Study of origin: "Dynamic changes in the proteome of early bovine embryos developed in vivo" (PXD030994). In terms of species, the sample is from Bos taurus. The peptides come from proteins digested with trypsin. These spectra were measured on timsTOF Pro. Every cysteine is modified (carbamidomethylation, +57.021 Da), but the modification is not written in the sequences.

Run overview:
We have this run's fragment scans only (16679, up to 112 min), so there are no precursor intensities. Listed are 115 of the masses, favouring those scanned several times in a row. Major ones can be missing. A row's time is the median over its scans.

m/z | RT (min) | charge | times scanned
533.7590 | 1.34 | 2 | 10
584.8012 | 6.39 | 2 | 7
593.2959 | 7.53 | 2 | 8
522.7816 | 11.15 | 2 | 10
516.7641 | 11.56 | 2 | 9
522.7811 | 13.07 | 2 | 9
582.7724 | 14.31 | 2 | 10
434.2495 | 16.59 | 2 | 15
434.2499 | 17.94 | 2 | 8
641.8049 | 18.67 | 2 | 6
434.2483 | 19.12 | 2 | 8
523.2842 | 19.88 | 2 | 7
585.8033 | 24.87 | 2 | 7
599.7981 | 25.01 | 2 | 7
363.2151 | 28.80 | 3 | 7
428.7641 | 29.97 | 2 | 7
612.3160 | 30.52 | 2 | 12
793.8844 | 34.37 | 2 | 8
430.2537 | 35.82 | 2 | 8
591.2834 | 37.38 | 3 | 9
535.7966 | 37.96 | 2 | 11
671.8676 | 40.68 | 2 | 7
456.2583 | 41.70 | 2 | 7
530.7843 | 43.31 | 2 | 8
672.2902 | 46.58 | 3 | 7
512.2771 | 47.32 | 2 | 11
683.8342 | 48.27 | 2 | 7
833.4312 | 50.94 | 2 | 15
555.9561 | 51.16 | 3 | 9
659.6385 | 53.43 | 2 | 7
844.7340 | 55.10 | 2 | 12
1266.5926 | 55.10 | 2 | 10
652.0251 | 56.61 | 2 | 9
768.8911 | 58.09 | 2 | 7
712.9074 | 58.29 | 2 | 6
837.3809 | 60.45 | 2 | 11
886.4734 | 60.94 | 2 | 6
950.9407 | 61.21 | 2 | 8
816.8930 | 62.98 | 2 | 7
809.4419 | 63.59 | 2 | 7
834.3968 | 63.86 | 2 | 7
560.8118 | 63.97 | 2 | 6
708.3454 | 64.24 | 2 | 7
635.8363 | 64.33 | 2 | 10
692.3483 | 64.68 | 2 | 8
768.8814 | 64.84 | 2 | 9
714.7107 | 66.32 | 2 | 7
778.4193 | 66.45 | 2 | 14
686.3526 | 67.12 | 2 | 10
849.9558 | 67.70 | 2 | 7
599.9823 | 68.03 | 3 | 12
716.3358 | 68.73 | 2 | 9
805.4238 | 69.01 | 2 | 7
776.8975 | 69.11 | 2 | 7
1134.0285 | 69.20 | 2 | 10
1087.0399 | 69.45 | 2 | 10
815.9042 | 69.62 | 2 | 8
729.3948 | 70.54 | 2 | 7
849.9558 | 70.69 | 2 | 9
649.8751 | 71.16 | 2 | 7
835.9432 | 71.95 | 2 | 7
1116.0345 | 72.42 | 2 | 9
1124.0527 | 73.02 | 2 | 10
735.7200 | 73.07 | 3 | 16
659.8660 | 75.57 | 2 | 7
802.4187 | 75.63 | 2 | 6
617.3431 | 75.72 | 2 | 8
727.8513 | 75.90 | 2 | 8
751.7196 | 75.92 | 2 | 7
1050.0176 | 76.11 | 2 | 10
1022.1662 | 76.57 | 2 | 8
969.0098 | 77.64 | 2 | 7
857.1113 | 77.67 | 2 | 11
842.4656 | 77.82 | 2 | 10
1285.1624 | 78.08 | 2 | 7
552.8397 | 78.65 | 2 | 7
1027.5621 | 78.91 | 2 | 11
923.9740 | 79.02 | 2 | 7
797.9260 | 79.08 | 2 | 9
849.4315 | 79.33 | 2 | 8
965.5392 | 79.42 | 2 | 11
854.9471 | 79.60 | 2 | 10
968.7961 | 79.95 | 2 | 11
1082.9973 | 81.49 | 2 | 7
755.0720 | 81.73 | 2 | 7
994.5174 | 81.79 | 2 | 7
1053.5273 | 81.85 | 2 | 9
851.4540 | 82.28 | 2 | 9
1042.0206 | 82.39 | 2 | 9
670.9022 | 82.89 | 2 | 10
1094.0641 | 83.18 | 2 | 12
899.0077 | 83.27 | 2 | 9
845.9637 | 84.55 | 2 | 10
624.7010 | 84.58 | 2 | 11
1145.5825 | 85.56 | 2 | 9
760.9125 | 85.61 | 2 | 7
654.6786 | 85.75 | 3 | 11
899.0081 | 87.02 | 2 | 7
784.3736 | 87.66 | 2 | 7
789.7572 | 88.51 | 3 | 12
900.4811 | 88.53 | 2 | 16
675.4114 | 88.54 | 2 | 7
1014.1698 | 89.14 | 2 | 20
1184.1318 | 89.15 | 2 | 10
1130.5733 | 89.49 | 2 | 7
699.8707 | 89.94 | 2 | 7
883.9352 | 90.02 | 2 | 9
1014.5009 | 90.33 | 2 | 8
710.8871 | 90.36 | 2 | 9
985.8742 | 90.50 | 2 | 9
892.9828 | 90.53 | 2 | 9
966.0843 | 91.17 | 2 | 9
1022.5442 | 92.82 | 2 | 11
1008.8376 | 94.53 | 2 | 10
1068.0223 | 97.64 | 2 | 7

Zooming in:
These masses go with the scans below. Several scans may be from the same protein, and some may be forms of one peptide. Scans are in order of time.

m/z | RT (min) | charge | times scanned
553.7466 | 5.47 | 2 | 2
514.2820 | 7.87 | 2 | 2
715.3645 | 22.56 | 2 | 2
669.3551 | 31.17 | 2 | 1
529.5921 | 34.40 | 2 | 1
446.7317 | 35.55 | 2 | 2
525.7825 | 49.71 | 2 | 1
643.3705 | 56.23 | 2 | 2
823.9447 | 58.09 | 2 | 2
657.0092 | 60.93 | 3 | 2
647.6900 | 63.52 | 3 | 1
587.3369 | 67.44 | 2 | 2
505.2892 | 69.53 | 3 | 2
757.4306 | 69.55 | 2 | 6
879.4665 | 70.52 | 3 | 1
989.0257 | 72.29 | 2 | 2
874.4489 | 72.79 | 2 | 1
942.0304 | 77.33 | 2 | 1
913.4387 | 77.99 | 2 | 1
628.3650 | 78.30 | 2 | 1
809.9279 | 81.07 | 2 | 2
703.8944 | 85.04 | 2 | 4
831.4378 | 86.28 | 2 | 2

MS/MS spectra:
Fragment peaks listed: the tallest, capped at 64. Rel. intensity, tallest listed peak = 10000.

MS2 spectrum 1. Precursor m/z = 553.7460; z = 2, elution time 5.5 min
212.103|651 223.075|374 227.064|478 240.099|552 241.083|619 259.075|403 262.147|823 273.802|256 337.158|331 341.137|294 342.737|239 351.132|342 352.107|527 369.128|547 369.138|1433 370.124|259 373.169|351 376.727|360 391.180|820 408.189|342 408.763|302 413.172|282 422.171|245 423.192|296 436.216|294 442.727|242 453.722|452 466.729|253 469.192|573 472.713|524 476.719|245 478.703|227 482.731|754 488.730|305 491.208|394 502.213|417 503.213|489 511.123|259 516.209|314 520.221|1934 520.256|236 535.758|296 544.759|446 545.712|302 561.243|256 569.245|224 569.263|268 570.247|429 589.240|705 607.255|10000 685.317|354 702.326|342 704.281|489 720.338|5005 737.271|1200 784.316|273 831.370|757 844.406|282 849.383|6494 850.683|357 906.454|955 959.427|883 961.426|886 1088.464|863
Best match: EQELSEEDK
Certainty: very high
Competing matches: nothing close
Protein: 26S proteasome non-ATPase regulatory subunit 2 (PSMD2, P56701)
Fragment matches:
212.103|651 [?] 223.075|374 [?] 227.064|478 [?] 240.099|552 [b2-H2O+] 241.083|619 [b2-NH3+] 259.075|403 [?] 262.147|823 [?] 273.802|256 [?] 337.158|331 [?] 341.137|294 [?] 342.737|239 [?] 351.132|342 [?] 352.107|527 [?] 369.128|547 [?] 369.138|1433 [b3-H2O+] 370.124|259 [b3-NH3+] 373.169|351 [y3-H2O+] 376.727|360 [?] 391.180|820 [y3+] 408.189|342 [?] 408.763|302 [?] 413.172|282 [?] 422.171|245 [?] 423.192|296 [?] 436.216|294 [?] 442.727|242 [?] 453.722|452 [?] 466.729|253 [?] 469.192|573 [?] 472.713|524 [?] 476.719|245 [?] 478.703|227 [?] 482.731|754 [?] 488.730|305 [?] 491.208|394 [?] 502.213|417 [y4-H2O+] 503.213|489 [?] 511.123|259 [?] 516.209|314 [?] 520.221|1934 [y4+] 520.256|236 [?] 535.758|296 [?] 544.759|446 [?] 545.712|302 [?] 561.243|256 [?] 569.245|224 [?] 569.263|268 [?] 570.247|429 [?] 589.240|705 [y5-H2O+] 607.255|10000 [y5+] 685.317|354 [?] 702.326|342 [y6-H2O+] 704.281|489 [?] 720.338|5005 [y6+] 737.271|1200 [?] 784.316|273 [?] 831.370|757 [y7-H2O+] 844.406|282 [?] 849.383|6494 [y7+] 850.683|357 [?] 906.454|955 [?] 959.427|883 [y8-H2O+] 961.426|886 [?] 1088.464|863 [?]

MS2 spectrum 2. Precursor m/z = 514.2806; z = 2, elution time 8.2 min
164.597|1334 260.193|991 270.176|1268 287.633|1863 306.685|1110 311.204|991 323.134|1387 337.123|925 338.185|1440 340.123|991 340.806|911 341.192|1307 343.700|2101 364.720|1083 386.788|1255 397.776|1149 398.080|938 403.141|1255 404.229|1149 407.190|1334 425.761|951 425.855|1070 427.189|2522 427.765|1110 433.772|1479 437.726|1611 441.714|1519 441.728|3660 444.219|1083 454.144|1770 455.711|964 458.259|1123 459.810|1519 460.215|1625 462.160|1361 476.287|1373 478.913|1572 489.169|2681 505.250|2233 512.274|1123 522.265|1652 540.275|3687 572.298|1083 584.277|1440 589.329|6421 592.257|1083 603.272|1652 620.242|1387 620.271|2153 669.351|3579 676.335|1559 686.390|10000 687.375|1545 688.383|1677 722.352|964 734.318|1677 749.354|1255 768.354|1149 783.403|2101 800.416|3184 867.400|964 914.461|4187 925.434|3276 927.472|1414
Best match: INNPNQSIK
Certainty: very high
Competing matches: nothing close
Protein: Armadillo repeat containing 10 (ARMC10, A0ABI0NM64)
Fragment matches:
164.597|1334 [?] 260.193|991 [y2+] 270.176|1268 [?] 287.633|1863 [?] 306.685|1110 [?] 311.204|991 [?] 323.134|1387 [?] 337.123|925 [?] 338.185|1440 [?] 340.123|991 [?] 340.806|911 [?] 341.192|1307 [?] 343.700|2101 [y6++] 364.720|1083 [?] 386.788|1255 [?] 397.776|1149 [?] 398.080|938 [?] 403.141|1255 [?] 404.229|1149 [?] 407.190|1334 [?] 425.761|951 [?] 425.855|1070 [?] 427.189|2522 [PNQS internal] 427.765|1110 [?] 433.772|1479 [?] 437.726|1611 [?] 441.714|1519 [?] 441.728|3660 [?] 444.219|1083 [?] 454.144|1770 [?] 455.711|964 [?] 458.259|1123 [y4-NH3+] 459.810|1519 [?] 460.215|1625 [?] 462.160|1361 [?] 476.287|1373 [?] 478.913|1572 [?] 489.169|2681 [?] 505.250|2233 [?] 512.274|1123 [?] 522.265|1652 [?] 540.275|3687 [PNQSI internal] 572.298|1083 [y5-NH3+] 584.277|1440 [?] 589.329|6421 [y5+] 592.257|1083 [?] 603.272|1652 [?] 620.242|1387 [?] 620.271|2153 [?] 669.351|3579 [y6-NH3+] 676.335|1559 [?] 686.390|10000 [y6+] 687.375|1545 [?] 688.383|1677 [?] 722.352|964 [?] 734.318|1677 [?] 749.354|1255 [?] 768.354|1149 [b7+] 783.403|2101 [y7-NH3+] 800.416|3184 [y7+] 867.400|964 [?] 914.461|4187 [y8+] 925.434|3276 [?] 927.472|1414 [?]

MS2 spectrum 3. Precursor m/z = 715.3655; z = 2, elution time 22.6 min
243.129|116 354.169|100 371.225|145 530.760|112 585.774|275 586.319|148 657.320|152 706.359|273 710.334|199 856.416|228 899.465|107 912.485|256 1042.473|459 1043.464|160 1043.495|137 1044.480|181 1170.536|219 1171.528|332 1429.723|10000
Best match: EELERQAADQIK
Certainty: high
Competing matches: nothing close
Protein: Ezrin (EZR, P31976)
Fragment matches:
243.129|116 [?] 354.169|100 [b3-H2O+] 371.225|145 [y3-NH3+] 530.760|112 [?] 585.774|275 [b10++] 586.319|148 [y10++] 657.320|152 [b5+] 706.359|273 [p-H2O++] 710.334|199 [?] 856.416|228 [b7+] 899.465|107 [?] 912.485|256 [y8-NH3+] 1042.473|459 [b9+] 1043.464|160 [?] 1043.495|137 [?] 1044.480|181 [?] 1170.536|219 [b10+] 1171.528|332 [?] 1429.723|10000 [p+]

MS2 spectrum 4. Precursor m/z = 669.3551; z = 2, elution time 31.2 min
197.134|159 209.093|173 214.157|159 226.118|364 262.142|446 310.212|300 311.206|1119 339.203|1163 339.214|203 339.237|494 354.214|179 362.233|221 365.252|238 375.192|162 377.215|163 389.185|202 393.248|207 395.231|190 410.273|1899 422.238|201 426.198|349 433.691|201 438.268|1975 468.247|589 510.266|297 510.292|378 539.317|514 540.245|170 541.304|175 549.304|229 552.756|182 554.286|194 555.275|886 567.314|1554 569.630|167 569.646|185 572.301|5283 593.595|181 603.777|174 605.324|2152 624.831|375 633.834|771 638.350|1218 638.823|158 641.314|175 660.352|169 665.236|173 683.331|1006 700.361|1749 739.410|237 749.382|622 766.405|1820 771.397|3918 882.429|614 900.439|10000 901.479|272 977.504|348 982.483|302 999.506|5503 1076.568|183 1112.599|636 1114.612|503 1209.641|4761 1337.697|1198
Best match: AGPLVEAQPNVDK
Certainty: very high
Competing matches: nothing close
Protein: 2-oxoglutarate dehydrogenase complex component E1 (OGDH, Q148N0)
Fragment matches:
197.134|159 [?] 209.093|173 [?] 214.157|159 [?] 226.118|364 [b3+] 262.142|446 [y2+] 310.212|300 [PLV internal] 311.206|1119 [a4+] 339.203|1163 [b4+] 339.214|203 [?] 339.237|494 [?] 354.214|179 [?] 362.233|221 [?] 365.252|238 [?] 375.192|162 [?] 377.215|163 [?] 389.185|202 [?] 393.248|207 [?] 395.231|190 [?] 410.273|1899 [a5+] 422.238|201 [?] 426.198|349 [EAQP internal] 433.691|201 [?] 438.268|1975 [b5+] 468.247|589 [?] 510.266|297 [?] 510.292|378 [PLVEA internal] 539.317|514 [a6+] 540.245|170 [?] 541.304|175 [?] 549.304|229 [b6-H2O+] 552.756|182 [?] 554.286|194 [y5-H2O+] 555.275|886 [y5-NH3+] 567.314|1554 [b6+] 569.630|167 [?] 569.646|185 [?] 572.301|5283 [y5+] 593.595|181 [?] 603.777|174 [?] 605.324|2152 [y11++] 624.831|375 [y12-H2O++] 633.834|771 [y12++] 638.350|1218 [b7+] 638.823|158 [?] 641.314|175 [?] 660.352|169 [p-H2O++] 665.236|173 [?] 683.331|1006 [y6-NH3+] 700.361|1749 [y6+] 739.410|237 [?] 749.382|622 [b8-NH3+] 766.405|1820 [b8+] 771.397|3918 [y7+] 882.429|614 [y8-H2O+] 900.439|10000 [y8+] 901.479|272 [?] 977.504|348 [b10+] 982.483|302 [y9-NH3+] 999.506|5503 [y9+] 1076.568|183 [b11+] 1112.599|636 [y10+] 1114.612|503 [?] 1209.641|4761 [y11+] 1337.697|1198 [p+]

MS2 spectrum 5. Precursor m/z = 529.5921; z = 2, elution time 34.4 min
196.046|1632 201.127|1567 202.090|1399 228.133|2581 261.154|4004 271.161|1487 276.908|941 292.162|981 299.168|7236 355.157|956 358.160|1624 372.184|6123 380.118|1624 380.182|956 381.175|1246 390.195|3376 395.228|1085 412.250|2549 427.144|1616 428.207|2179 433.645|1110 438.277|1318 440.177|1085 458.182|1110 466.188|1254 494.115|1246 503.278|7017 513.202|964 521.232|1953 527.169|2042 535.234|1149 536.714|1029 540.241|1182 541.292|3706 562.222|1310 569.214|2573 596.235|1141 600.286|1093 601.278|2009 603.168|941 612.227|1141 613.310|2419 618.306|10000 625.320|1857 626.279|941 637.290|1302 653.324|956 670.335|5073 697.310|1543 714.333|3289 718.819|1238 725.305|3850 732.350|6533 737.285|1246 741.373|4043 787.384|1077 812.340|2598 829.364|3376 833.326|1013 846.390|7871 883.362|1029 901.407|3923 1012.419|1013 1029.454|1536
Best match: no reliable match

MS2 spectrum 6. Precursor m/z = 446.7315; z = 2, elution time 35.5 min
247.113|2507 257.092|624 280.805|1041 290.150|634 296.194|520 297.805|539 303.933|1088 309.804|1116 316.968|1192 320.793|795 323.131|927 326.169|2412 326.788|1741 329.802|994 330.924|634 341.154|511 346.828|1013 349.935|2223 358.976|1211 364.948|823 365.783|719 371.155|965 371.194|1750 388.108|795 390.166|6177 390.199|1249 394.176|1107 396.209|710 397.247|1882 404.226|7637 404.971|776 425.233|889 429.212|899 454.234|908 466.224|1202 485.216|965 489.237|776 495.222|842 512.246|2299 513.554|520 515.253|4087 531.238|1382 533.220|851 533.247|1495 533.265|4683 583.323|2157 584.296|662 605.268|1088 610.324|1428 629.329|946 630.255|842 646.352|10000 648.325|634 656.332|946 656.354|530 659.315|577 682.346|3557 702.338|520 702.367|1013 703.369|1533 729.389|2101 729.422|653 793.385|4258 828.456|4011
Best match: VM[+15.9949]LEWAK
Certainty: high
Competing matches: nothing close
Protein: NACHT, LRR and PYD domains-containing protein 9 (NLRP9, Q288C4)
Fragment matches:
247.113|2507 [b2+] 257.092|624 [?] 280.805|1041 [?] 290.150|634 [?] 296.194|520 [b3-CH4SO+] 297.805|539 [?] 303.933|1088 [?] 309.804|1116 [?] 316.968|1192 [?] 320.793|795 [?] 323.131|927 [?] 326.169|2412 [?] 326.788|1741 [?] 329.802|994 [?] 330.924|634 [?] 341.154|511 [?] 346.828|1013 [?] 349.935|2223 [?] 358.976|1211 [?] 364.948|823 [?] 365.783|719 [?] 371.155|965 [?] 371.194|1750 [?] 388.108|795 [?] 390.166|6177 [M[+15.9949]LE internal] 390.199|1249 [?] 394.176|1107 [?] 396.209|710 [?] 397.247|1882 [?] 404.226|7637 [y3+] 404.971|776 [?] 425.233|889 [?] 429.212|899 [LEW internal] 454.234|908 [?] 466.224|1202 [?] 485.216|965 [?] 489.237|776 [b4+] 495.222|842 [?] 512.246|2299 [?] 513.554|520 [?] 515.253|4087 [y4-H2O+] 531.238|1382 [?] 533.220|851 [?] 533.247|1495 [?] 533.265|4683 [y4+] 583.323|2157 [?] 584.296|662 [?] 605.268|1088 [?] 610.324|1428 [?] 629.329|946 [y5-NH3+] 630.255|842 [?] 646.352|10000 [y5+] 648.325|634 [?] 656.332|946 [?] 656.354|530 [?] 659.315|577 [?] 682.346|3557 [?] 702.338|520 [?] 702.367|1013 [?] 703.369|1533 [?] 729.389|2101 [y6-CH4SO+] 729.422|653 [?] 793.385|4258 [y6+] 828.456|4011 [?]

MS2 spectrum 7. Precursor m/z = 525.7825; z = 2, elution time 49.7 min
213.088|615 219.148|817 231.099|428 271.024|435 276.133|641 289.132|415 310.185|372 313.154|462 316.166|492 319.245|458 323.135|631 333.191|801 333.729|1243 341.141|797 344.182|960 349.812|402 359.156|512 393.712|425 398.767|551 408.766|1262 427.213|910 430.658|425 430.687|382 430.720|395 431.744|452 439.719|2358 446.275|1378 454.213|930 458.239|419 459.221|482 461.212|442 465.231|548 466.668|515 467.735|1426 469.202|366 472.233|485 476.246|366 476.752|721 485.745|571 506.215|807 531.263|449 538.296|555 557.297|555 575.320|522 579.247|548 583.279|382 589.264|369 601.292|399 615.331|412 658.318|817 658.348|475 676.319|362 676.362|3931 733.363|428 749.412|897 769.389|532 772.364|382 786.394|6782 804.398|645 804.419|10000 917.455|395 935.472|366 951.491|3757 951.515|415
Best match: VFQTEIWK
Certainty: very high
Competing matches: nothing close
Protein: G protein-coupled receptor 89A (GPR89A, A0A3Q1N625)
Fragment matches:
213.088|615 [?] 219.148|817 [a2+] 231.099|428 [?] 271.024|435 [?] 276.133|641 [FQ internal] 289.132|415 [?] 310.185|372 [?] 313.154|462 [?] 316.166|492 [y2-NH3+] 319.245|458 [?] 323.135|631 [?] 333.191|801 [y2+] 333.729|1243 [?] 341.141|797 [?] 344.182|960 [TEI internal] 349.812|402 [?] 359.156|512 [QTE internal] 393.712|425 [y6-H2O++] 398.767|551 [?] 408.766|1262 [?] 427.213|910 [?] 430.658|425 [?] 430.687|382 [?] 430.720|395 [?] 431.744|452 [?] 439.719|2358 [?] 446.275|1378 [y3+] 454.213|930 [?] 458.239|419 [b4-H2O+] 459.221|482 [b4-NH3+] 461.212|442 [?] 465.231|548 [?] 466.668|515 [?] 467.735|1426 [y7-NH3++] 469.202|366 [?] 472.233|485 [?] 476.246|366 [b4+] 476.752|721 [?] 485.745|571 [?] 506.215|807 [?] 531.263|449 [?] 538.296|555 [?] 557.297|555 [?] 575.320|522 [y4+] 579.247|548 [?] 583.279|382 [?] 589.264|369 [?] 601.292|399 [?] 615.331|412 [?] 658.318|817 [?] 658.348|475 [y5-H2O+] 676.319|362 [?] 676.362|3931 [y5+] 733.363|428 [?] 749.412|897 [?] 769.389|532 [?] 772.364|382 [?] 786.394|6782 [?] 804.398|645 [?] 804.419|10000 [y6+] 917.455|395 [?] 935.472|366 [?] 951.491|3757 [y7+] 951.515|415 [?]

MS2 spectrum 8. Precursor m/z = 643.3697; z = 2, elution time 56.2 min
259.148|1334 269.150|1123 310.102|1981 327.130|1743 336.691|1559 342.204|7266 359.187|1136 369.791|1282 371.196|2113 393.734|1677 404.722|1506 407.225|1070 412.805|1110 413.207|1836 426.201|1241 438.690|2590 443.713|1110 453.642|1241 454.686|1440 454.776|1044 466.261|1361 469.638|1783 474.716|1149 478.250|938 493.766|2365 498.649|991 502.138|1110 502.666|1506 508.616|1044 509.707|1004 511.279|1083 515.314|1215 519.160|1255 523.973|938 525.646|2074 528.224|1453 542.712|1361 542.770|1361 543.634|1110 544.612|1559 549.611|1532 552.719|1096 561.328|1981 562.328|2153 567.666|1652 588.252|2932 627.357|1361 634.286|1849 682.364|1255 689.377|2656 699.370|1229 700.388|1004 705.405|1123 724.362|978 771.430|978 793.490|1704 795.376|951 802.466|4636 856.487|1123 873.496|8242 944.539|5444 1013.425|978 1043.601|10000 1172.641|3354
Best match: LEVAALQESVVK
Certainty: very high
Competing matches: nothing close
Protein: Proline dehydrogenase 1, mitochondrial (PRODH, Q148G5)
Fragment matches:
259.148|1334 [?] 269.150|1123 [?] 310.102|1981 [?] 327.130|1743 [?] 336.691|1559 [?] 342.204|7266 [b3+] 359.187|1136 [?] 369.791|1282 [?] 371.196|2113 [?] 393.734|1677 [?] 404.722|1506 [?] 407.225|1070 [?] 412.805|1110 [?] 413.207|1836 [?] 426.201|1241 [?] 438.690|2590 [?] 443.713|1110 [?] 453.642|1241 [?] 454.686|1440 [?] 454.776|1044 [?] 466.261|1361 [b5-H2O+] 469.638|1783 [?] 474.716|1149 [?] 478.250|938 [?] 493.766|2365 [?] 498.649|991 [?] 502.138|1110 [?] 502.666|1506 [?] 508.616|1044 [?] 509.707|1004 [?] 511.279|1083 [?] 515.314|1215 [?] 519.160|1255 [?] 523.973|938 [?] 525.646|2074 [?] 528.224|1453 [?] 542.712|1361 [?] 542.770|1361 [?] 543.634|1110 [?] 544.612|1559 [?] 549.611|1532 [?] 552.719|1096 [?] 561.328|1981 [y5+] 562.328|2153 [?] 567.666|1652 [?] 588.252|2932 [?] 627.357|1361 [?] 634.286|1849 [?] 682.364|1255 [?] 689.377|2656 [y6+] 699.370|1229 [?] 700.388|1004 [?] 705.405|1123 [?] 724.362|978 [?] 771.430|978 [?] 793.490|1704 [?] 795.376|951 [?] 802.466|4636 [y7+] 856.487|1123 [y8-NH3+] 873.496|8242 [y8+] 944.539|5444 [y9+] 1013.425|978 [?] 1043.601|10000 [y10+] 1172.641|3354 [y11+]

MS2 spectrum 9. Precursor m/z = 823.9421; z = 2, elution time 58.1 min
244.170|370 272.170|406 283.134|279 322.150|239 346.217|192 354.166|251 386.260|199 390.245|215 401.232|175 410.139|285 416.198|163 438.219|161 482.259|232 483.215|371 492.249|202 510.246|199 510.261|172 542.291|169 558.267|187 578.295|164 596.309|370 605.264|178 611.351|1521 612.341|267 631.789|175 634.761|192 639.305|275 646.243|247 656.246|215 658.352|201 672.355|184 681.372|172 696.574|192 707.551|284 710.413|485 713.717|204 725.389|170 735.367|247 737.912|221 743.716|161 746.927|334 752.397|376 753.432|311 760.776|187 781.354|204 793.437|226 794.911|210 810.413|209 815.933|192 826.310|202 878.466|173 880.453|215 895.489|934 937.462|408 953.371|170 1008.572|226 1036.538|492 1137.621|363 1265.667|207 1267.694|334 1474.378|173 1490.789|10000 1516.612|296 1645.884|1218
Best match: GVPQGAELGQVPLEPR
Certainty: very high
Competing matches: nothing close
Protein: von Willebrand factor A domain-containing protein 7 (VWA7, Q0V8J4)
Fragment matches:
244.170|370 [?] 272.170|406 [y2+] 283.134|279 [?] 322.150|239 [?] 346.217|192 [?] 354.166|251 [?] 386.260|199 [?] 390.245|215 [?] 401.232|175 [?] 410.139|285 [?] 416.198|163 [?] 438.219|161 [?] 482.259|232 [?] 483.215|371 [PQGAE internal] 492.249|202 [b6-H2O+] 510.246|199 [?] 510.261|172 [b6+] 542.291|169 [?] 558.267|187 [?] 578.295|164 [?] 596.309|370 [y11-NH3++] 605.264|178 [?] 611.351|1521 [y5+] 612.341|267 [?] 631.789|175 [?] 634.761|192 [?] 639.305|275 [b7+] 646.243|247 [?] 656.246|215 [?] 658.352|201 [?] 672.355|184 [?] 681.372|172 [?] 696.574|192 [?] 707.551|284 [?] 710.413|485 [y6+] 713.717|204 [?] 725.389|170 [?] 735.367|247 [b8-NH3+] 737.912|221 [?] 743.716|161 [?] 746.927|334 [?] 752.397|376 [b8+] 753.432|311 [?] 760.776|187 [?] 781.354|204 [?] 793.437|226 [?] 794.911|210 [?] 810.413|209 [?] 815.933|192 [?] 826.310|202 [?] 878.466|173 [y8-NH3+] 880.453|215 [?] 895.489|934 [y8+] 937.462|408 [b10+] 953.371|170 [?] 1008.572|226 [y9+] 1036.538|492 [b11+] 1137.621|363 [y10+] 1265.667|207 [y12+] 1267.694|334 [?] 1474.378|173 [?] 1490.789|10000 [y14+] 1516.612|296 [?] 1645.884|1218 [?]

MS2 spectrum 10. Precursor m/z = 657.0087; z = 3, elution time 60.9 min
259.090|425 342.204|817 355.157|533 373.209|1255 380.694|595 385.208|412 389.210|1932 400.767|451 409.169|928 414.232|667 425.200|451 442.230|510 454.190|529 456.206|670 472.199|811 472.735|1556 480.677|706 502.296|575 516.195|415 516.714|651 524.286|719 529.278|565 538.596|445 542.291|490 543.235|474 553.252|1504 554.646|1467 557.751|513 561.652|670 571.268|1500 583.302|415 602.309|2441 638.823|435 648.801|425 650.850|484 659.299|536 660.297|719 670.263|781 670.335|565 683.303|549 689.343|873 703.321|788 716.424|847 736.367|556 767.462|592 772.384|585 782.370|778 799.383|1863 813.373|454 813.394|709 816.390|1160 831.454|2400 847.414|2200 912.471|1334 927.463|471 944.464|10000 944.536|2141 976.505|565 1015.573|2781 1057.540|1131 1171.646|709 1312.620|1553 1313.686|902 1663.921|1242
Best match: EEVNVVEILPSASPDDKK
Certainty: very high
Competing matches: nothing close
Protein: Nucleoplasmin-2 (NPM2, D2DSG3)
Fragment matches:
259.090|425 [b2+] 342.204|817 [?] 355.157|533 [?] 373.209|1255 [y3-NH3+] 380.694|595 [y7++] 385.208|412 [?] 389.210|1932 [?] 400.767|451 [?] 409.169|928 [?] 414.232|667 [?] 425.200|451 [?] 442.230|510 [EVNV internal] 454.190|529 [b4-H2O+] 456.206|670 [PDDK internal] 472.199|811 [b4+] 472.735|1556 [y9++] 480.677|706 [?] 502.296|575 [?] 516.195|415 [?] 516.714|651 [?] 524.286|719 [?] 529.278|565 [y10++] 538.596|445 [?] 542.291|490 [?] 543.235|474 [?] 553.252|1504 [b5-H2O+] 554.646|1467 [?] 557.751|513 [?] 561.652|670 [?] 571.268|1500 [b5+] 583.302|415 [?] 602.309|2441 [y5+] 638.823|435 [?] 648.801|425 [?] 650.850|484 [?] 659.299|536 [?] 660.297|719 [?] 670.263|781 [?] 670.335|565 [b6+] 683.303|549 [?] 689.343|873 [y6+] 703.321|788 [?] 716.424|847 [?] 736.367|556 [?] 767.462|592 [?] 772.384|585 [?] 782.370|778 [?] 799.383|1863 [b7+] 813.373|454 [?] 813.394|709 [?] 816.390|1160 [?] 831.454|2400 [?] 847.414|2200 [y8+] 912.471|1334 [b8+] 927.463|471 [?] 944.464|10000 [y9+] 944.536|2141 [?] 976.505|565 [?] 1015.573|2781 [?] 1057.540|1131 [y10+] 1171.646|709 [?] 1312.620|1553 [?] 1313.686|902 [?] 1663.921|1242 [?]

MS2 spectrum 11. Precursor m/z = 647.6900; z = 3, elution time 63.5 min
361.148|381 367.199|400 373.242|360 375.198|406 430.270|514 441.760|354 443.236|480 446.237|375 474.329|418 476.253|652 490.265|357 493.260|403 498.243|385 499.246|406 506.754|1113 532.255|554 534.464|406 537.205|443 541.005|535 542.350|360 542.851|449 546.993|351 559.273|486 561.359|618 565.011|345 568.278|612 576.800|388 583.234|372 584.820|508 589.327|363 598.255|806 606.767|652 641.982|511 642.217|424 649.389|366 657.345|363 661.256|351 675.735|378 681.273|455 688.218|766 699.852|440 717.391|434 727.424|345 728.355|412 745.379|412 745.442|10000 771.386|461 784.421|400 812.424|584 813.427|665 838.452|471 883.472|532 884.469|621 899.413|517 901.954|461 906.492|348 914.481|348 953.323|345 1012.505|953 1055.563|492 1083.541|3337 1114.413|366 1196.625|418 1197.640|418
Best match: LDQVRAEAEALPSLSITK
Certainty: high
Competing matches: nothing close
Protein: 3'-phosphoadenosine 5'-phosphosulfate synthase 2 (PAPSS2, A0AAA9SQ55)
Fragment matches:
361.148|381 [?] 367.199|400 [?] 373.242|360 [?] 375.198|406 [?] 430.270|514 [?] 441.760|354 [?] 443.236|480 [?] 446.237|375 [?] 474.329|418 [?] 476.253|652 [?] 490.265|357 [?] 493.260|403 [?] 498.243|385 [b9-NH3++] 499.246|406 [?] 506.754|1113 [b9++] 532.255|554 [?] 534.464|406 [?] 537.205|443 [?] 541.005|535 [?] 542.350|360 [?] 542.851|449 [?] 546.993|351 [?] 559.273|486 [?] 561.359|618 [y5+] 565.011|345 [?] 568.278|612 [?] 576.800|388 [?] 583.234|372 [?] 584.820|508 [?] 589.327|363 [?] 598.255|806 [?] 606.767|652 [?] 641.982|511 [?] 642.217|424 [?] 649.389|366 [?] 657.345|363 [?] 661.256|351 [?] 675.735|378 [?] 681.273|455 [?] 688.218|766 [?] 699.852|440 [?] 717.391|434 [?] 727.424|345 [?] 728.355|412 [?] 745.379|412 [?] 745.442|10000 [y7+] 771.386|461 [?] 784.421|400 [?] 812.424|584 [b7+] 813.427|665 [?] 838.452|471 [b16-H2O++] 883.472|532 [?] 884.469|621 [?] 899.413|517 [?] 901.954|461 [?] 906.492|348 [?] 914.481|348 [?] 953.323|345 [?] 1012.505|953 [b9+] 1055.563|492 [?] 1083.541|3337 [b10+] 1114.413|366 [?] 1196.625|418 [b11+] 1197.640|418 [?]

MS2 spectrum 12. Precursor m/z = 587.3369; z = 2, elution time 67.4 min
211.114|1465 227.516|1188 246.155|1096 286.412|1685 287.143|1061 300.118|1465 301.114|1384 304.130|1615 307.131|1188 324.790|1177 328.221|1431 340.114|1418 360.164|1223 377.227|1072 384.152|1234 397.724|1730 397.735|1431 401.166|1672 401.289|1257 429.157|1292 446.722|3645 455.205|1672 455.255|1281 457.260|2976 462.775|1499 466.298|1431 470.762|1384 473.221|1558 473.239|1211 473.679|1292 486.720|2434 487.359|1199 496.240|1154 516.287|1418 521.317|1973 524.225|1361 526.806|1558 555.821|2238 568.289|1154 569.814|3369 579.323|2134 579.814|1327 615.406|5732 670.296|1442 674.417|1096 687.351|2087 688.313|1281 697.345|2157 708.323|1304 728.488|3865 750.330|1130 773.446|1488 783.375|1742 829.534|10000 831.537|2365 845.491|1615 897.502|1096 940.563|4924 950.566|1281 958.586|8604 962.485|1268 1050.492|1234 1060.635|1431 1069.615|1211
Best match: NTETLELLLK
Certainty: very high
Competing matches: nothing close
Protein: Mitochondrial poly(A) polymerase (MTPAP, F1MSM5)
Fragment matches:
211.114|1465 [?] 227.516|1188 [?] 246.155|1096 [?] 286.412|1685 [?] 287.143|1061 [?] 300.118|1465 [?] 301.114|1384 [?] 304.130|1615 [?] 307.131|1188 [?] 324.790|1177 [?] 328.221|1431 [?] 340.114|1418 [?] 360.164|1223 [?] 377.227|1072 [?] 384.152|1234 [?] 397.724|1730 [?] 397.735|1431 [?] 401.166|1672 [?] 401.289|1257 [?] 429.157|1292 [b4-NH3+] 446.722|3645 [?] 455.205|1672 [?] 455.255|1281 [?] 457.260|2976 [?] 462.775|1499 [?] 466.298|1431 [?] 470.762|1384 [?] 473.221|1558 [ETLE internal] 473.239|1211 [?] 473.679|1292 [?] 486.720|2434 [?] 487.359|1199 [?] 496.240|1154 [?] 516.287|1418 [?] 521.317|1973 [y9-H2O++] 524.225|1361 [?] 526.806|1558 [?] 555.821|2238 [?] 568.289|1154 [?] 569.814|3369 [?] 579.323|2134 [?] 579.814|1327 [?] 615.406|5732 [y5+] 670.296|1442 [b6-H2O+] 674.417|1096 [?] 687.351|2087 [?] 688.313|1281 [b6+] 697.345|2157 [?] 708.323|1304 [?] 728.488|3865 [y6+] 750.330|1130 [?] 773.446|1488 [?] 783.375|1742 [?] 829.534|10000 [y7+] 831.537|2365 [?] 845.491|1615 [?] 897.502|1096 [?] 940.563|4924 [y8-H2O+] 950.566|1281 [?] 958.586|8604 [y8+] 962.485|1268 [?] 1050.492|1234 [?] 1060.635|1431 [?] 1069.615|1211 [?]

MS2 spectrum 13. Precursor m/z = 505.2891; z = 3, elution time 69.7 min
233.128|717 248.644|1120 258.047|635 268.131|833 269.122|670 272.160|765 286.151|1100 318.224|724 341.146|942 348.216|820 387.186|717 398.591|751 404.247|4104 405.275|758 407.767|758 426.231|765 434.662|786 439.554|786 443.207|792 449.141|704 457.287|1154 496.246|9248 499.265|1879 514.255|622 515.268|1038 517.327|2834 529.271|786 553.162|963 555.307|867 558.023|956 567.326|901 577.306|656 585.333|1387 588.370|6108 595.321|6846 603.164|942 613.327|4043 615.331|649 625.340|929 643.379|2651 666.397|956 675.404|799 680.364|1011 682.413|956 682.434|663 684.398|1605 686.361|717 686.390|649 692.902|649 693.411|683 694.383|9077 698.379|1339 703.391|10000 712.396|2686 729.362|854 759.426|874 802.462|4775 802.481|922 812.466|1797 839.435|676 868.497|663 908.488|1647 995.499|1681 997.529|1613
Best match: EVERVVVDALSGLK
Certainty: very high
Competing matches: nothing close
Protein: Creatine kinase U-type, mitochondrial (CKMT1, Q9TTK8)
Fragment matches:
233.128|717 [?] 248.644|1120 [?] 258.047|635 [?] 268.131|833 [?] 269.122|670 [?] 272.160|765 [ALS internal] 286.151|1100 [ER internal] 318.224|724 [?] 341.146|942 [?] 348.216|820 [?] 387.186|717 [DALS internal] 398.591|751 [?] 404.247|4104 [y4+] 405.275|758 [?] 407.767|758 [?] 426.231|765 [?] 434.662|786 [?] 439.554|786 [?] 443.207|792 [?] 449.141|704 [?] 457.287|1154 [?] 496.246|9248 [b4-H2O+] 499.265|1879 [b9++] 514.255|622 [b4+] 515.268|1038 [?] 517.327|2834 [y5+] 529.271|786 [?] 553.162|963 [?] 555.307|867 [?] 558.023|956 [?] 567.326|901 [?] 577.306|656 [?] 585.333|1387 [a5+] 588.370|6108 [y6+] 595.321|6846 [b5-H2O+] 603.164|942 [?] 613.327|4043 [b5+] 615.331|649 [?] 625.340|929 [?] 643.379|2651 [y12++] 666.397|956 [?] 675.404|799 [?] 680.364|1011 [?] 682.413|956 [?] 682.434|663 [?] 684.398|1605 [y13-NH3++] 686.361|717 [y7-NH3+] 686.390|649 [?] 692.902|649 [y13++] 693.411|683 [?] 694.383|9077 [b6-H2O+] 698.379|1339 [?] 703.391|10000 [y7+] 712.396|2686 [b6+] 729.362|854 [?] 759.426|874 [?] 802.462|4775 [y8+] 802.481|922 [?] 812.466|1797 [?] 839.435|676 [?] 868.497|663 [?] 908.488|1647 [b8-H2O+] 995.499|1681 [?] 997.529|1613 [b9+]

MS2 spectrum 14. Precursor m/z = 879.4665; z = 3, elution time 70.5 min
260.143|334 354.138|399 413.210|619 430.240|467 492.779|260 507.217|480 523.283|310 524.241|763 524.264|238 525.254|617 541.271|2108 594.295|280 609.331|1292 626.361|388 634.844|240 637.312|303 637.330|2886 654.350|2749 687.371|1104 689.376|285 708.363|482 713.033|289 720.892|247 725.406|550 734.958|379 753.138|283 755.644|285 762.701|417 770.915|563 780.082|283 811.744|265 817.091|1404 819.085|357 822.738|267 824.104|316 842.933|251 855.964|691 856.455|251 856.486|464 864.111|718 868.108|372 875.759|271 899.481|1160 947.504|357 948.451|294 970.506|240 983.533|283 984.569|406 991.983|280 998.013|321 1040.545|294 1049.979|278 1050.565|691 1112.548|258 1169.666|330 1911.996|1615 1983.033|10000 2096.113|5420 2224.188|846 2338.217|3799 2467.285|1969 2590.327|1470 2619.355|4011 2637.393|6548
Best match: GLQNQIANSGLTVELDAPKPQDLSK
Certainty: high
Competing matches: nothing close
Protein: KRT18 protein (KRT18, A6H7D3)
Fragment matches:
260.143|334 [?] 354.138|399 [?] 413.210|619 [b4+] 430.240|467 [?] 492.779|260 [?] 507.217|480 [?] 523.283|310 [?] 524.241|763 [b5-NH3+] 524.264|238 [?] 525.254|617 [?] 541.271|2108 [b5+] 594.295|280 [?] 609.331|1292 [?] 626.361|388 [a6+] 634.844|240 [?] 637.312|303 [?] 637.330|2886 [b6-NH3+] 654.350|2749 [b6+] 687.371|1104 [y6+] 689.376|285 [?] 708.363|482 [b7-NH3+] 713.033|289 [?] 720.892|247 [?] 725.406|550 [b7+] 734.958|379 [?] 753.138|283 [?] 755.644|285 [?] 762.701|417 [?] 770.915|563 [y14++] 780.082|283 [y22+++] 811.744|265 [?] 817.091|1404 [?] 819.085|357 [?] 822.738|267 [?] 824.104|316 [?] 842.933|251 [?] 855.964|691 [y16++] 856.455|251 [?] 856.486|464 [?] 864.111|718 [?] 868.108|372 [?] 875.759|271 [?] 899.481|1160 [y17++] 947.504|357 [y18-H2O++] 948.451|294 [?] 970.506|240 [?] 983.533|283 [y9+] 984.569|406 [?] 991.983|280 [?] 998.013|321 [?] 1040.545|294 [?] 1049.979|278 [?] 1050.565|691 [?] 1112.548|258 [?] 1169.666|330 [?] 1911.996|1615 [y18+] 1983.033|10000 [y19+] 2096.113|5420 [y20+] 2224.188|846 [y21+] 2338.217|3799 [y22+] 2467.285|1969 [?] 2590.327|1470 [?] 2619.355|4011 [?] 2637.393|6548 [?]

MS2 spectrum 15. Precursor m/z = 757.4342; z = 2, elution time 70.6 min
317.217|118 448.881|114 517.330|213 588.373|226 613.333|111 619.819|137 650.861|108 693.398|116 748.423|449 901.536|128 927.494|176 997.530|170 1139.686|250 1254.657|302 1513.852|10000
Same neutral mass as scan 13, at another charge. The peaks in common include scan 13's b5+, b9+, y5+ and y6+.
Best match: EVERVVVDALSGLK
Certainty: high
Competing matches: nothing close
Protein: Creatine kinase U-type, mitochondrial (CKMT1, Q9TTK8)
Fragment matches:
317.217|118 [y3+] 448.881|114 [?] 517.330|213 [y5+] 588.373|226 [y6+] 613.333|111 [b5+] 619.819|137 [?] 650.861|108 [?] 693.398|116 [?] 748.423|449 [p-H2O++] 901.536|128 [y9+] 927.494|176 [?] 997.530|170 [b9+] 1139.686|250 [y11-NH3+] 1254.657|302 [b12+] 1513.852|10000 [p+]

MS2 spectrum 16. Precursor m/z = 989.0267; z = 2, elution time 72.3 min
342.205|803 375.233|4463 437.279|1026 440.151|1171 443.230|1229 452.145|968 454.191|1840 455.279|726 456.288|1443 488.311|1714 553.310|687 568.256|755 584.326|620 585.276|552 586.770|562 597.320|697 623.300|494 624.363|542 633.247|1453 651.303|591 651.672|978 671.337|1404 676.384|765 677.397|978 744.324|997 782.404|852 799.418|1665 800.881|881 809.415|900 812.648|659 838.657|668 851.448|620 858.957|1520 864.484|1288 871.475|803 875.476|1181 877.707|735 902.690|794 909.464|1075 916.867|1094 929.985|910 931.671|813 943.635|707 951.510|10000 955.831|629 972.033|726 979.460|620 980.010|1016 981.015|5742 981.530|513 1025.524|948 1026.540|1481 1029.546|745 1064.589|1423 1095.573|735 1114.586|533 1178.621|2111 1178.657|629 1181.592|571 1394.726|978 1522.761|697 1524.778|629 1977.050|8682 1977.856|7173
Best match: EVLLENTNLSSTTSLSLR
Certainty: very high
Competing matches: nothing close
Protein: SKI2 subunit of superkiller complex (SKIC2, A0ABI0P467)
Fragment matches:
342.205|803 [b3+] 375.233|4463 [y3+] 437.279|1026 [b4-H2O+] 440.151|1171 [?] 443.230|1229 [?] 452.145|968 [?] 454.191|1840 [?] 455.279|726 [b4+] 456.288|1443 [?] 488.311|1714 [y4+] 553.310|687 [?] 568.256|755 [?] 584.326|620 [b5+] 585.276|552 [?] 586.770|562 [?] 597.320|697 [?] 623.300|494 [?] 624.363|542 [?] 633.247|1453 [?] 651.303|591 [?] 651.672|978 [?] 671.337|1404 [?] 676.384|765 [y6+] 677.397|978 [?] 744.324|997 [?] 782.404|852 [b7-NH3+] 799.418|1665 [b7+] 800.881|881 [?] 809.415|900 [y15-H2O++] 812.648|659 [?] 838.657|668 [?] 851.448|620 [?] 858.957|1520 [?] 864.484|1288 [y8+] 871.475|803 [?] 875.476|1181 [?] 877.707|735 [?] 902.690|794 [?] 909.464|1075 [?] 916.867|1094 [?] 929.985|910 [?] 931.671|813 [?] 943.635|707 [?] 951.510|10000 [y9+] 955.831|629 [?] 972.033|726 [?] 979.460|620 [?] 980.010|1016 [p-H2O++] 981.015|5742 [?] 981.530|513 [?] 1025.524|948 [?] 1026.540|1481 [b9+] 1029.546|745 [?] 1064.589|1423 [y10+] 1095.573|735 [b10-H2O+] 1114.586|533 [?] 1178.621|2111 [y11+] 1178.657|629 [?] 1181.592|571 [?] 1394.726|978 [?] 1522.761|697 [y14+] 1524.778|629 [?] 1977.050|8682 [p+] 1977.856|7173 [?]

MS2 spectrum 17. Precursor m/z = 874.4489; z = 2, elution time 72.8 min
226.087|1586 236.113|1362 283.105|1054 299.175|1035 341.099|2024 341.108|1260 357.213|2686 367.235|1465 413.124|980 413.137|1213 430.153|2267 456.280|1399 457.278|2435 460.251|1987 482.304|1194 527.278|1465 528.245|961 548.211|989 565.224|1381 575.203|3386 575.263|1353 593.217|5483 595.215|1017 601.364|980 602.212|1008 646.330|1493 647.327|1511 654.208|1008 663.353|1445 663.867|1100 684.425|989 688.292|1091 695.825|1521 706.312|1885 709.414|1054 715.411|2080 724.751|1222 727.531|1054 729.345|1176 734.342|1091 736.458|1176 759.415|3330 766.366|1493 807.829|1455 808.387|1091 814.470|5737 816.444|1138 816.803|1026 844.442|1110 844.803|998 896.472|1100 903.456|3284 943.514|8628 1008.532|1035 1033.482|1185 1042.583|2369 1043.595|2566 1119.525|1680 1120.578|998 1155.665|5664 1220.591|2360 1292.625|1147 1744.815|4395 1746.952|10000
Best match: ENDAYLVEVNLNNIK
Certainty: very high
Competing matches: nothing close
Protein: Tropomodulin 3 (TMOD3, A0AAA9RRS3)
Fragment matches:
226.087|1586 [?] 236.113|1362 [?] 283.105|1054 [?] 299.175|1035 [?] 341.099|2024 [?] 341.108|1260 [b3-H2O+] 357.213|2686 [y3-NH3+] 367.235|1465 [?] 413.124|980 [b4-NH3+] 413.137|1213 [?] 430.153|2267 [b4+] 456.280|1399 [?] 457.278|2435 [?] 460.251|1987 [?] 482.304|1194 [?] 527.278|1465 [?] 528.245|961 [?] 548.211|989 [?] 565.224|1381 [a5+] 575.203|3386 [b5-H2O+] 575.263|1353 [?] 593.217|5483 [b5+] 595.215|1017 [?] 601.364|980 [y5+] 602.212|1008 [?] 646.330|1493 [?] 647.327|1511 [?] 654.208|1008 [?] 663.353|1445 [?] 663.867|1100 [?] 684.425|989 [?] 688.292|1091 [b6-H2O+] 695.825|1521 [?] 706.312|1885 [b6+] 709.414|1054 [?] 715.411|2080 [y6+] 724.751|1222 [?] 727.531|1054 [?] 729.345|1176 [?] 734.342|1091 [?] 736.458|1176 [?] 759.415|3330 [?] 766.366|1493 [?] 807.829|1455 [?] 808.387|1091 [?] 814.470|5737 [y7+] 816.444|1138 [?] 816.803|1026 [?] 844.442|1110 [?] 844.803|998 [?] 896.472|1100 [?] 903.456|3284 [?] 943.514|8628 [y8+] 1008.532|1035 [?] 1033.482|1185 [b9+] 1042.583|2369 [y9+] 1043.595|2566 [y9+ iso1] 1119.525|1680 [?] 1120.578|998 [?] 1155.665|5664 [y10+] 1220.591|2360 [?] 1292.625|1147 [?] 1744.815|4395 [?] 1746.952|10000 [?]

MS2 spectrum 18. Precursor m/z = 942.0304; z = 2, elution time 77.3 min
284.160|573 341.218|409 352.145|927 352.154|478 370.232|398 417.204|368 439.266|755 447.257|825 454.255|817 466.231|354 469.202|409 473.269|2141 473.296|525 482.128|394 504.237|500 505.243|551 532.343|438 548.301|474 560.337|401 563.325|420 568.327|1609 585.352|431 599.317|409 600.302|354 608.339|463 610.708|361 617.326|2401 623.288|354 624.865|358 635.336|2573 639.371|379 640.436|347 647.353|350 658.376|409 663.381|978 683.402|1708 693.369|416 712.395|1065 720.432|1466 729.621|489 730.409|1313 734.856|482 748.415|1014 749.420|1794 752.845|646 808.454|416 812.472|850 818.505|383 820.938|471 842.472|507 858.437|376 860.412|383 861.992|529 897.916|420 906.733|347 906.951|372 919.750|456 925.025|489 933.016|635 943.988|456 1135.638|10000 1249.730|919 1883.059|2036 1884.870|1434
Best match: ISTYGLLPGGIQPLPQTK
Certainty: low
Competing matches: nothing close
Protein: CD2 associated protein (CD2AP, A0A3Q1ME19), if the peptide is right
Fragment matches:
284.160|573 [b3-H2O+] 341.218|409 [?] 352.145|927 [?] 352.154|478 [?] 370.232|398 [?] 417.204|368 [?] 439.266|755 [?] 447.257|825 [YGLL internal] 454.255|817 [?] 466.231|354 [?] 469.202|409 [?] 473.269|2141 [y4+] 473.296|525 [?] 482.128|394 [?] 504.237|500 [b5-H2O+] 505.243|551 [?] 532.343|438 [?] 548.301|474 [?] 560.337|401 [?] 563.325|420 [?] 568.327|1609 [y11++] 585.352|431 [?] 599.317|409 [?] 600.302|354 [?] 608.339|463 [?] 610.708|361 [?] 617.326|2401 [b6-H2O+] 623.288|354 [?] 624.865|358 [y12++] 635.336|2573 [b6+] 639.371|379 [?] 640.436|347 [?] 647.353|350 [?] 658.376|409 [?] 663.381|978 [?] 683.402|1708 [y6+] 693.369|416 [?] 712.395|1065 [?] 720.432|1466 [?] 729.621|489 [?] 730.409|1313 [b7-H2O+] 734.856|482 [?] 748.415|1014 [b7+] 749.420|1794 [?] 752.845|646 [?] 808.454|416 [?] 812.472|850 [?] 818.505|383 [?] 820.938|471 [?] 842.472|507 [?] 858.437|376 [?] 860.412|383 [?] 861.992|529 [?] 897.916|420 [?] 906.733|347 [?] 906.951|372 [?] 919.750|456 [?] 925.025|489 [?] 933.016|635 [p-H2O++] 943.988|456 [?] 1135.638|10000 [y11+] 1249.730|919 [?] 1883.059|2036 [p+] 1884.870|1434 [?]

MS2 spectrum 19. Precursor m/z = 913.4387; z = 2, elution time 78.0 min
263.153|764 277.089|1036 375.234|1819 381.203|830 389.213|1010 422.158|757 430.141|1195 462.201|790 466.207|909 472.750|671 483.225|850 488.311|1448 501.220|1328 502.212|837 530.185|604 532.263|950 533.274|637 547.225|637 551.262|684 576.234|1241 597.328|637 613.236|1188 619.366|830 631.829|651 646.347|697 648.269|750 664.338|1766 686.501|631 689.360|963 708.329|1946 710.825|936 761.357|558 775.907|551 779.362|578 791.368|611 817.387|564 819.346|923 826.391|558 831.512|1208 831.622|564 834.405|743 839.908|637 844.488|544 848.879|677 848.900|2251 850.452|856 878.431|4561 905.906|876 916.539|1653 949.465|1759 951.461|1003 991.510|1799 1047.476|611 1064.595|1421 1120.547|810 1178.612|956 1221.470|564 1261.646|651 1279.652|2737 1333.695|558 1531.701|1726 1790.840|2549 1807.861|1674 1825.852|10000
Best match: EM[+15.9949]NGVTDM[+15.9949]SLVELLSR
Certainty: high
Competing matches: nothing close
Protein: NACHT, LRR and PYD domains-containing protein 9 (NLRP9, Q288C4)
Fragment matches:
263.153|764 [?] 277.089|1036 [b2+] 375.234|1819 [y3+] 381.203|830 [?] 389.213|1010 [?] 422.158|757 [?] 430.141|1195 [b4-H2O+] 462.201|790 [?] 466.207|909 [?] 472.750|671 [?] 483.225|850 [?] 488.311|1448 [y4+] 501.220|1328 [?] 502.212|837 [?] 530.185|604 [b5-NH3+] 532.263|950 [?] 533.274|637 [?] 547.225|637 [b5+] 551.262|684 [?] 576.234|1241 [?] 597.328|637 [?] 613.236|1188 [?] 619.366|830 [?] 631.829|651 [y11-NH3++] 646.347|697 [?] 648.269|750 [b6+] 664.338|1766 [?] 686.501|631 [?] 689.360|963 [?] 708.329|1946 [?] 710.825|936 [?] 761.357|558 [?] 775.907|551 [?] 779.362|578 [?] 791.368|611 [?] 817.387|564 [?] 819.346|923 [?] 826.391|558 [?] 831.512|1208 [?] 831.622|564 [?] 834.405|743 [?] 839.908|637 [y15-H2O++] 844.488|544 [?] 848.879|677 [?] 848.900|2251 [y15++] 850.452|856 [?] 878.431|4561 [?] 905.906|876 [?] 916.539|1653 [y8+] 949.465|1759 [?] 951.461|1003 [?] 991.510|1799 [?] 1047.476|611 [?] 1064.595|1421 [?] 1120.547|810 [?] 1178.612|956 [y10+] 1221.470|564 [?] 1261.646|651 [y11-H2O+] 1279.652|2737 [y11+] 1333.695|558 [?] 1531.701|1726 [?] 1790.840|2549 [?] 1807.861|1674 [?] 1825.852|10000 [p+]

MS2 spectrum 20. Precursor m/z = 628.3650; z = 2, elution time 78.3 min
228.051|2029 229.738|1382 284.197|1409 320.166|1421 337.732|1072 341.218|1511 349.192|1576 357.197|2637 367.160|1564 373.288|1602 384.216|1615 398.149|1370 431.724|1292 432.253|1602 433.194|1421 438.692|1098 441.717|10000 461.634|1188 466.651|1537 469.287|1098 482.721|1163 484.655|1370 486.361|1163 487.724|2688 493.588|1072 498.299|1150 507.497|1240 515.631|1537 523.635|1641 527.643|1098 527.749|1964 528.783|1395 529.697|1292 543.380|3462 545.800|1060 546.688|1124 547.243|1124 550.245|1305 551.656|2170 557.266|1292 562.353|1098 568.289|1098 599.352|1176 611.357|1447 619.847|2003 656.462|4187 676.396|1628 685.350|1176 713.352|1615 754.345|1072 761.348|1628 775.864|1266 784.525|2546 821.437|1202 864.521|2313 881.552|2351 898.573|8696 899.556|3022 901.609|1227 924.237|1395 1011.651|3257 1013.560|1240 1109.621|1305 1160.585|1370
Best match: DEINQLGLLLK
Certainty: very high
Competing matches: nothing close
Protein: Golgin A4 (GOLGA4, A0A3Q1N365)
Fragment matches:
228.051|2029 [?] 229.738|1382 [?] 284.197|1409 [LGL internal] 320.166|1421 [?] 337.732|1072 [?] 341.218|1511 [?] 349.192|1576 [?] 357.197|2637 [?] 367.160|1564 [?] 373.288|1602 [y3+] 384.216|1615 [?] 398.149|1370 [?] 431.724|1292 [?] 432.253|1602 [?] 433.194|1421 [?] 438.692|1098 [?] 441.717|10000 [?] 461.634|1188 [?] 466.651|1537 [?] 469.287|1098 [?] 482.721|1163 [?] 484.655|1370 [?] 486.361|1163 [y4+] 487.724|2688 [?] 493.588|1072 [?] 498.299|1150 [?] 507.497|1240 [?] 515.631|1537 [?] 523.635|1641 [?] 527.643|1098 [?] 527.749|1964 [?] 528.783|1395 [?] 529.697|1292 [?] 543.380|3462 [y5+] 545.800|1060 [?] 546.688|1124 [?] 547.243|1124 [?] 550.245|1305 [?] 551.656|2170 [?] 557.266|1292 [?] 562.353|1098 [?] 568.289|1098 [?] 599.352|1176 [?] 611.357|1447 [?] 619.847|2003 [p-NH3++] 656.462|4187 [y6+] 676.396|1628 [?] 685.350|1176 [a6+] 713.352|1615 [b6+] 754.345|1072 [?] 761.348|1628 [?] 775.864|1266 [?] 784.525|2546 [y7+] 821.437|1202 [?] 864.521|2313 [?] 881.552|2351 [y8-NH3+] 898.573|8696 [y8+] 899.556|3022 [?] 901.609|1227 [?] 924.237|1395 [?] 1011.651|3257 [y9+] 1013.560|1240 [?] 1109.621|1305 [b10+] 1160.585|1370 [?]

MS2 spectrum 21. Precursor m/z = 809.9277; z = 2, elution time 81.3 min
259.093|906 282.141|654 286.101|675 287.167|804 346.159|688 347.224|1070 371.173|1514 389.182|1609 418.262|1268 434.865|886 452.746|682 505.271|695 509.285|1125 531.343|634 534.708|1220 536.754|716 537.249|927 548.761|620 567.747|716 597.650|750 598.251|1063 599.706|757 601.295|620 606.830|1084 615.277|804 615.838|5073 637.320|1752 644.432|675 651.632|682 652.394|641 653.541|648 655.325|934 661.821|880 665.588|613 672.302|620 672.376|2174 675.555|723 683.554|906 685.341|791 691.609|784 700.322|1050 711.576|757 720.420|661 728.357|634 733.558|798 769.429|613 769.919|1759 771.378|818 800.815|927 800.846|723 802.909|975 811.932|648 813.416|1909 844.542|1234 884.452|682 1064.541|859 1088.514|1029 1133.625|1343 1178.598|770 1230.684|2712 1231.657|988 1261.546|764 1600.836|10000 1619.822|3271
Best match: QM[+15.9949]LPECSLLLALSK
Certainty: very high
Competing matches: nothing close
Protein: NACHT, LRR and PYD domains-containing protein 9 (NLRP9, Q288C4)
Fragment matches:
259.093|906 [?] 282.141|654 [?] 286.101|675 [?] 287.167|804 [?] 346.159|688 [?] 347.224|1070 [y3+] 371.173|1514 [b3-H2O+] 389.182|1609 [b3+] 418.262|1268 [y4+] 434.865|886 [?] 452.746|682 [?] 505.271|695 [?] 509.285|1125 [?] 531.343|634 [y5+] 534.708|1220 [?] 536.754|716 [?] 537.249|927 [?] 548.761|620 [?] 567.747|716 [?] 597.650|750 [?] 598.251|1063 [b5-NH3+] 599.706|757 [?] 601.295|620 [?] 606.830|1084 [y11-H2O++] 615.277|804 [b5+] 615.838|5073 [y11++] 637.320|1752 [?] 644.432|675 [y6+] 651.632|682 [?] 652.394|641 [?] 653.541|648 [?] 655.325|934 [?] 661.821|880 [?] 665.588|613 [?] 672.302|620 [?] 672.376|2174 [y12++] 675.555|723 [?] 683.554|906 [?] 685.341|791 [?] 691.609|784 [?] 700.322|1050 [?] 711.576|757 [?] 720.420|661 [?] 728.357|634 [?] 733.558|798 [?] 769.429|613 [?] 769.919|1759 [?] 771.378|818 [?] 800.815|927 [?] 800.846|723 [?] 802.909|975 [?] 811.932|648 [?] 813.416|1909 [?] 844.542|1234 [y8+] 884.452|682 [?] 1064.541|859 [?] 1088.514|1029 [b9+] 1133.625|1343 [y10+] 1178.598|770 [?] 1230.684|2712 [y11+] 1231.657|988 [?] 1261.546|764 [?] 1600.836|10000 [?] 1619.822|3271 [?]

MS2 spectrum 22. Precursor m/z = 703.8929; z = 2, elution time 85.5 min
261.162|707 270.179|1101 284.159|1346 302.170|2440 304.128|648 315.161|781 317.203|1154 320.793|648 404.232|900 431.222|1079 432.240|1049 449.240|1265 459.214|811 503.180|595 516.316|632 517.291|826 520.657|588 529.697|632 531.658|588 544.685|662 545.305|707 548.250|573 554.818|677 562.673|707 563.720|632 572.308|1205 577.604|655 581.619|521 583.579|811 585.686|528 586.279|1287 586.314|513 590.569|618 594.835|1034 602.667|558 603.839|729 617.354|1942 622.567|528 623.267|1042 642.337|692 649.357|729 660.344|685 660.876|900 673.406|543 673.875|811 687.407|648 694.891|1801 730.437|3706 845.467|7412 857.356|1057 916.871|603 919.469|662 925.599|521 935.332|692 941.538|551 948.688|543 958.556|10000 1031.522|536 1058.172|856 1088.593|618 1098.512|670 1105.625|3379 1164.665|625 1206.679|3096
Best match: SLTFLDLGSNVLK
Certainty: very high
Competing matches: nothing close
Protein: NACHT, LRR and PYD domains-containing protein 9 (NLRP9, Q288C4)
Fragment matches:
261.162|707 [FL internal] 270.179|1101 [?] 284.159|1346 [b3-H2O+] 302.170|2440 [b3+] 304.128|648 [?] 315.161|781 [?] 317.203|1154 [?] 320.793|648 [?] 404.232|900 [?] 431.222|1079 [b4-H2O+] 432.240|1049 [?] 449.240|1265 [b4+] 459.214|811 [?] 503.180|595 [?] 516.316|632 [?] 517.291|826 [?] 520.657|588 [?] 529.697|632 [?] 531.658|588 [?] 544.685|662 [?] 545.305|707 [?] 548.250|573 [?] 554.818|677 [?] 562.673|707 [?] 563.720|632 [?] 572.308|1205 [?] 577.604|655 [?] 581.619|521 [?] 583.579|811 [?] 585.686|528 [?] 586.279|1287 [?] 586.314|513 [?] 590.569|618 [?] 594.835|1034 [y11-H2O++] 602.667|558 [?] 603.839|729 [y11++] 617.354|1942 [y6+] 622.567|528 [?] 623.267|1042 [?] 642.337|692 [?] 649.357|729 [?] 660.344|685 [?] 660.876|900 [?] 673.406|543 [?] 673.875|811 [?] 687.407|648 [?] 694.891|1801 [p-H2O++] 730.437|3706 [y7+] 845.467|7412 [y8+] 857.356|1057 [?] 916.871|603 [?] 919.469|662 [?] 925.599|521 [?] 935.332|692 [?] 941.538|551 [y9-NH3+] 948.688|543 [?] 958.556|10000 [y9+] 1031.522|536 [b10-NH3+] 1058.172|856 [?] 1088.593|618 [y10-NH3+] 1098.512|670 [?] 1105.625|3379 [y10+] 1164.665|625 [?] 1206.679|3096 [y11+]

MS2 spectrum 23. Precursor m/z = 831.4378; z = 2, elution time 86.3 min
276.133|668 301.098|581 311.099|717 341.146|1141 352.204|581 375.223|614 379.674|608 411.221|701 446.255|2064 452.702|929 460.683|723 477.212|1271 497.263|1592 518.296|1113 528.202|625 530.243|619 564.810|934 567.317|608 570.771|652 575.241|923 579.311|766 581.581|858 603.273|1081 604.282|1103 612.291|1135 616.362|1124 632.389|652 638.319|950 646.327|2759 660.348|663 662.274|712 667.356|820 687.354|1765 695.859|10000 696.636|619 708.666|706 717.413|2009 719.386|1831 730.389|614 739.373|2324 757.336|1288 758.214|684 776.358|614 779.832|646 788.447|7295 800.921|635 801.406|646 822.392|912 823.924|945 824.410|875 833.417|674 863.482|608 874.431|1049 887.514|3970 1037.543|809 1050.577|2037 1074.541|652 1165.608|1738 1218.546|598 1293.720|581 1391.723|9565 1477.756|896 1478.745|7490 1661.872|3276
Best match: ALSPQDYVATVADALK
Certainty: very high
Competing matches: nothing close
Protein: Solute carrier family 12 member 9 (SLC12A9, E1BLP2)
Fragment matches:
276.133|668 [?] 301.098|581 [?] 311.099|717 [?] 341.146|1141 [PQD internal] 352.204|581 [?] 375.223|614 [?] 379.674|608 [?] 411.221|701 [?] 446.255|2064 [y4+] 452.702|929 [?] 460.683|723 [?] 477.212|1271 [?] 497.263|1592 [b5+] 518.296|1113 [?] 528.202|625 [?] 530.243|619 [?] 564.810|934 [?] 567.317|608 [?] 570.771|652 [?] 575.241|923 [?] 579.311|766 [?] 581.581|858 [?] 603.273|1081 [PQDYV internal] 604.282|1103 [?] 612.291|1135 [b6+] 616.362|1124 [y6+] 632.389|652 [?] 638.319|950 [y12-H2O++] 646.327|2759 [?] 660.348|663 [?] 662.274|712 [?] 667.356|820 [?] 687.354|1765 [y13-NH3++] 695.859|10000 [y13++] 696.636|619 [?] 708.666|706 [?] 717.413|2009 [y7+] 719.386|1831 [?] 730.389|614 [y14-H2O++] 739.373|2324 [y14++] 757.336|1288 [b7-H2O+] 758.214|684 [?] 776.358|614 [?] 779.832|646 [?] 788.447|7295 [y8+] 800.921|635 [?] 801.406|646 [?] 822.392|912 [?] 823.924|945 [?] 824.410|875 [?] 833.417|674 [?] 863.482|608 [?] 874.431|1049 [b8+] 887.514|3970 [y9+] 1037.543|809 [?] 1050.577|2037 [y10+] 1074.541|652 [?] 1165.608|1738 [y11+] 1218.546|598 [?] 1293.720|581 [?] 1391.723|9565 [?] 1477.756|896 [y14+] 1478.745|7490 [?] 1661.872|3276 [p+]

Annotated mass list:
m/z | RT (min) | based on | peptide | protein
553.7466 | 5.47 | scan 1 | EQELSEEDK | PSMD2
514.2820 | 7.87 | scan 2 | INNPNQSIK | ARMC10
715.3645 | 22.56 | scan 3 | EELERQAADQIK | EZR
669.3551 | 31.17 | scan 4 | AGPLVEAQPNVDK | OGDH
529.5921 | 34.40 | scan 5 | unknown | -
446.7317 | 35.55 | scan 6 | VM[+15.9949]LEWAK | NLRP9
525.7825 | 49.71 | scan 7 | VFQTEIWK | GPR89A
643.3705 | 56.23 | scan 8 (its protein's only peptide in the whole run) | LEVAALQESVVK | PRODH (rests on one peptide)
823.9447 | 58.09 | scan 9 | GVPQGAELGQVPLEPR | VWA7
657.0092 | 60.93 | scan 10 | EEVNVVEILPSASPDDKK | NPM2
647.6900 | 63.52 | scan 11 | LDQVRAEAEALPSLSITK | PAPSS2
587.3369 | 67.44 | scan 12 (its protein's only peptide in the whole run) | NTETLELLLK | MTPAP (rests on one peptide)
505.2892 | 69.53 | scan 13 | EVERVVVDALSGLK | CKMT1
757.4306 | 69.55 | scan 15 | EVERVVVDALSGLK | CKMT1
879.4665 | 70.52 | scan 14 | GLQNQIANSGLTVELDAPKPQDLSK | KRT18
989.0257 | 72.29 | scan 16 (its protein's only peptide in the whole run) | EVLLENTNLSSTTSLSLR | SKIC2 (rests on one peptide)
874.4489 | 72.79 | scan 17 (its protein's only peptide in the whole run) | ENDAYLVEVNLNNIK | TMOD3 (rests on one peptide)
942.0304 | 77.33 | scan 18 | ISTYGLLPGGIQPLPQTK (uncertain) | CD2AP, if the peptide is right
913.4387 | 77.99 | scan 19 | EM[+15.9949]NGVTDM[+15.9949]SLVELLSR | NLRP9
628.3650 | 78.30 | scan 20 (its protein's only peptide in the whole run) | DEINQLGLLLK | GOLGA4 (rests on one peptide)
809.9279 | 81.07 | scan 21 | QM[+15.9949]LPECSLLLALSK | NLRP9
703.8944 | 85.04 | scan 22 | SLTFLDLGSNVLK | NLRP9
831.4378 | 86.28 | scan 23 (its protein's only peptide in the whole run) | ALSPQDYVATVADALK | SLC12A9 (rests on one peptide)

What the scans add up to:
- Scans 6, 19, 21 and 22: 4 peptides of NACHT, LRR and PYD domains-containing protein 9 (NLRP9, Q288C4). These scans cover residues 169-175, 193-208, 268-281 and 805-817 of its 996 residues.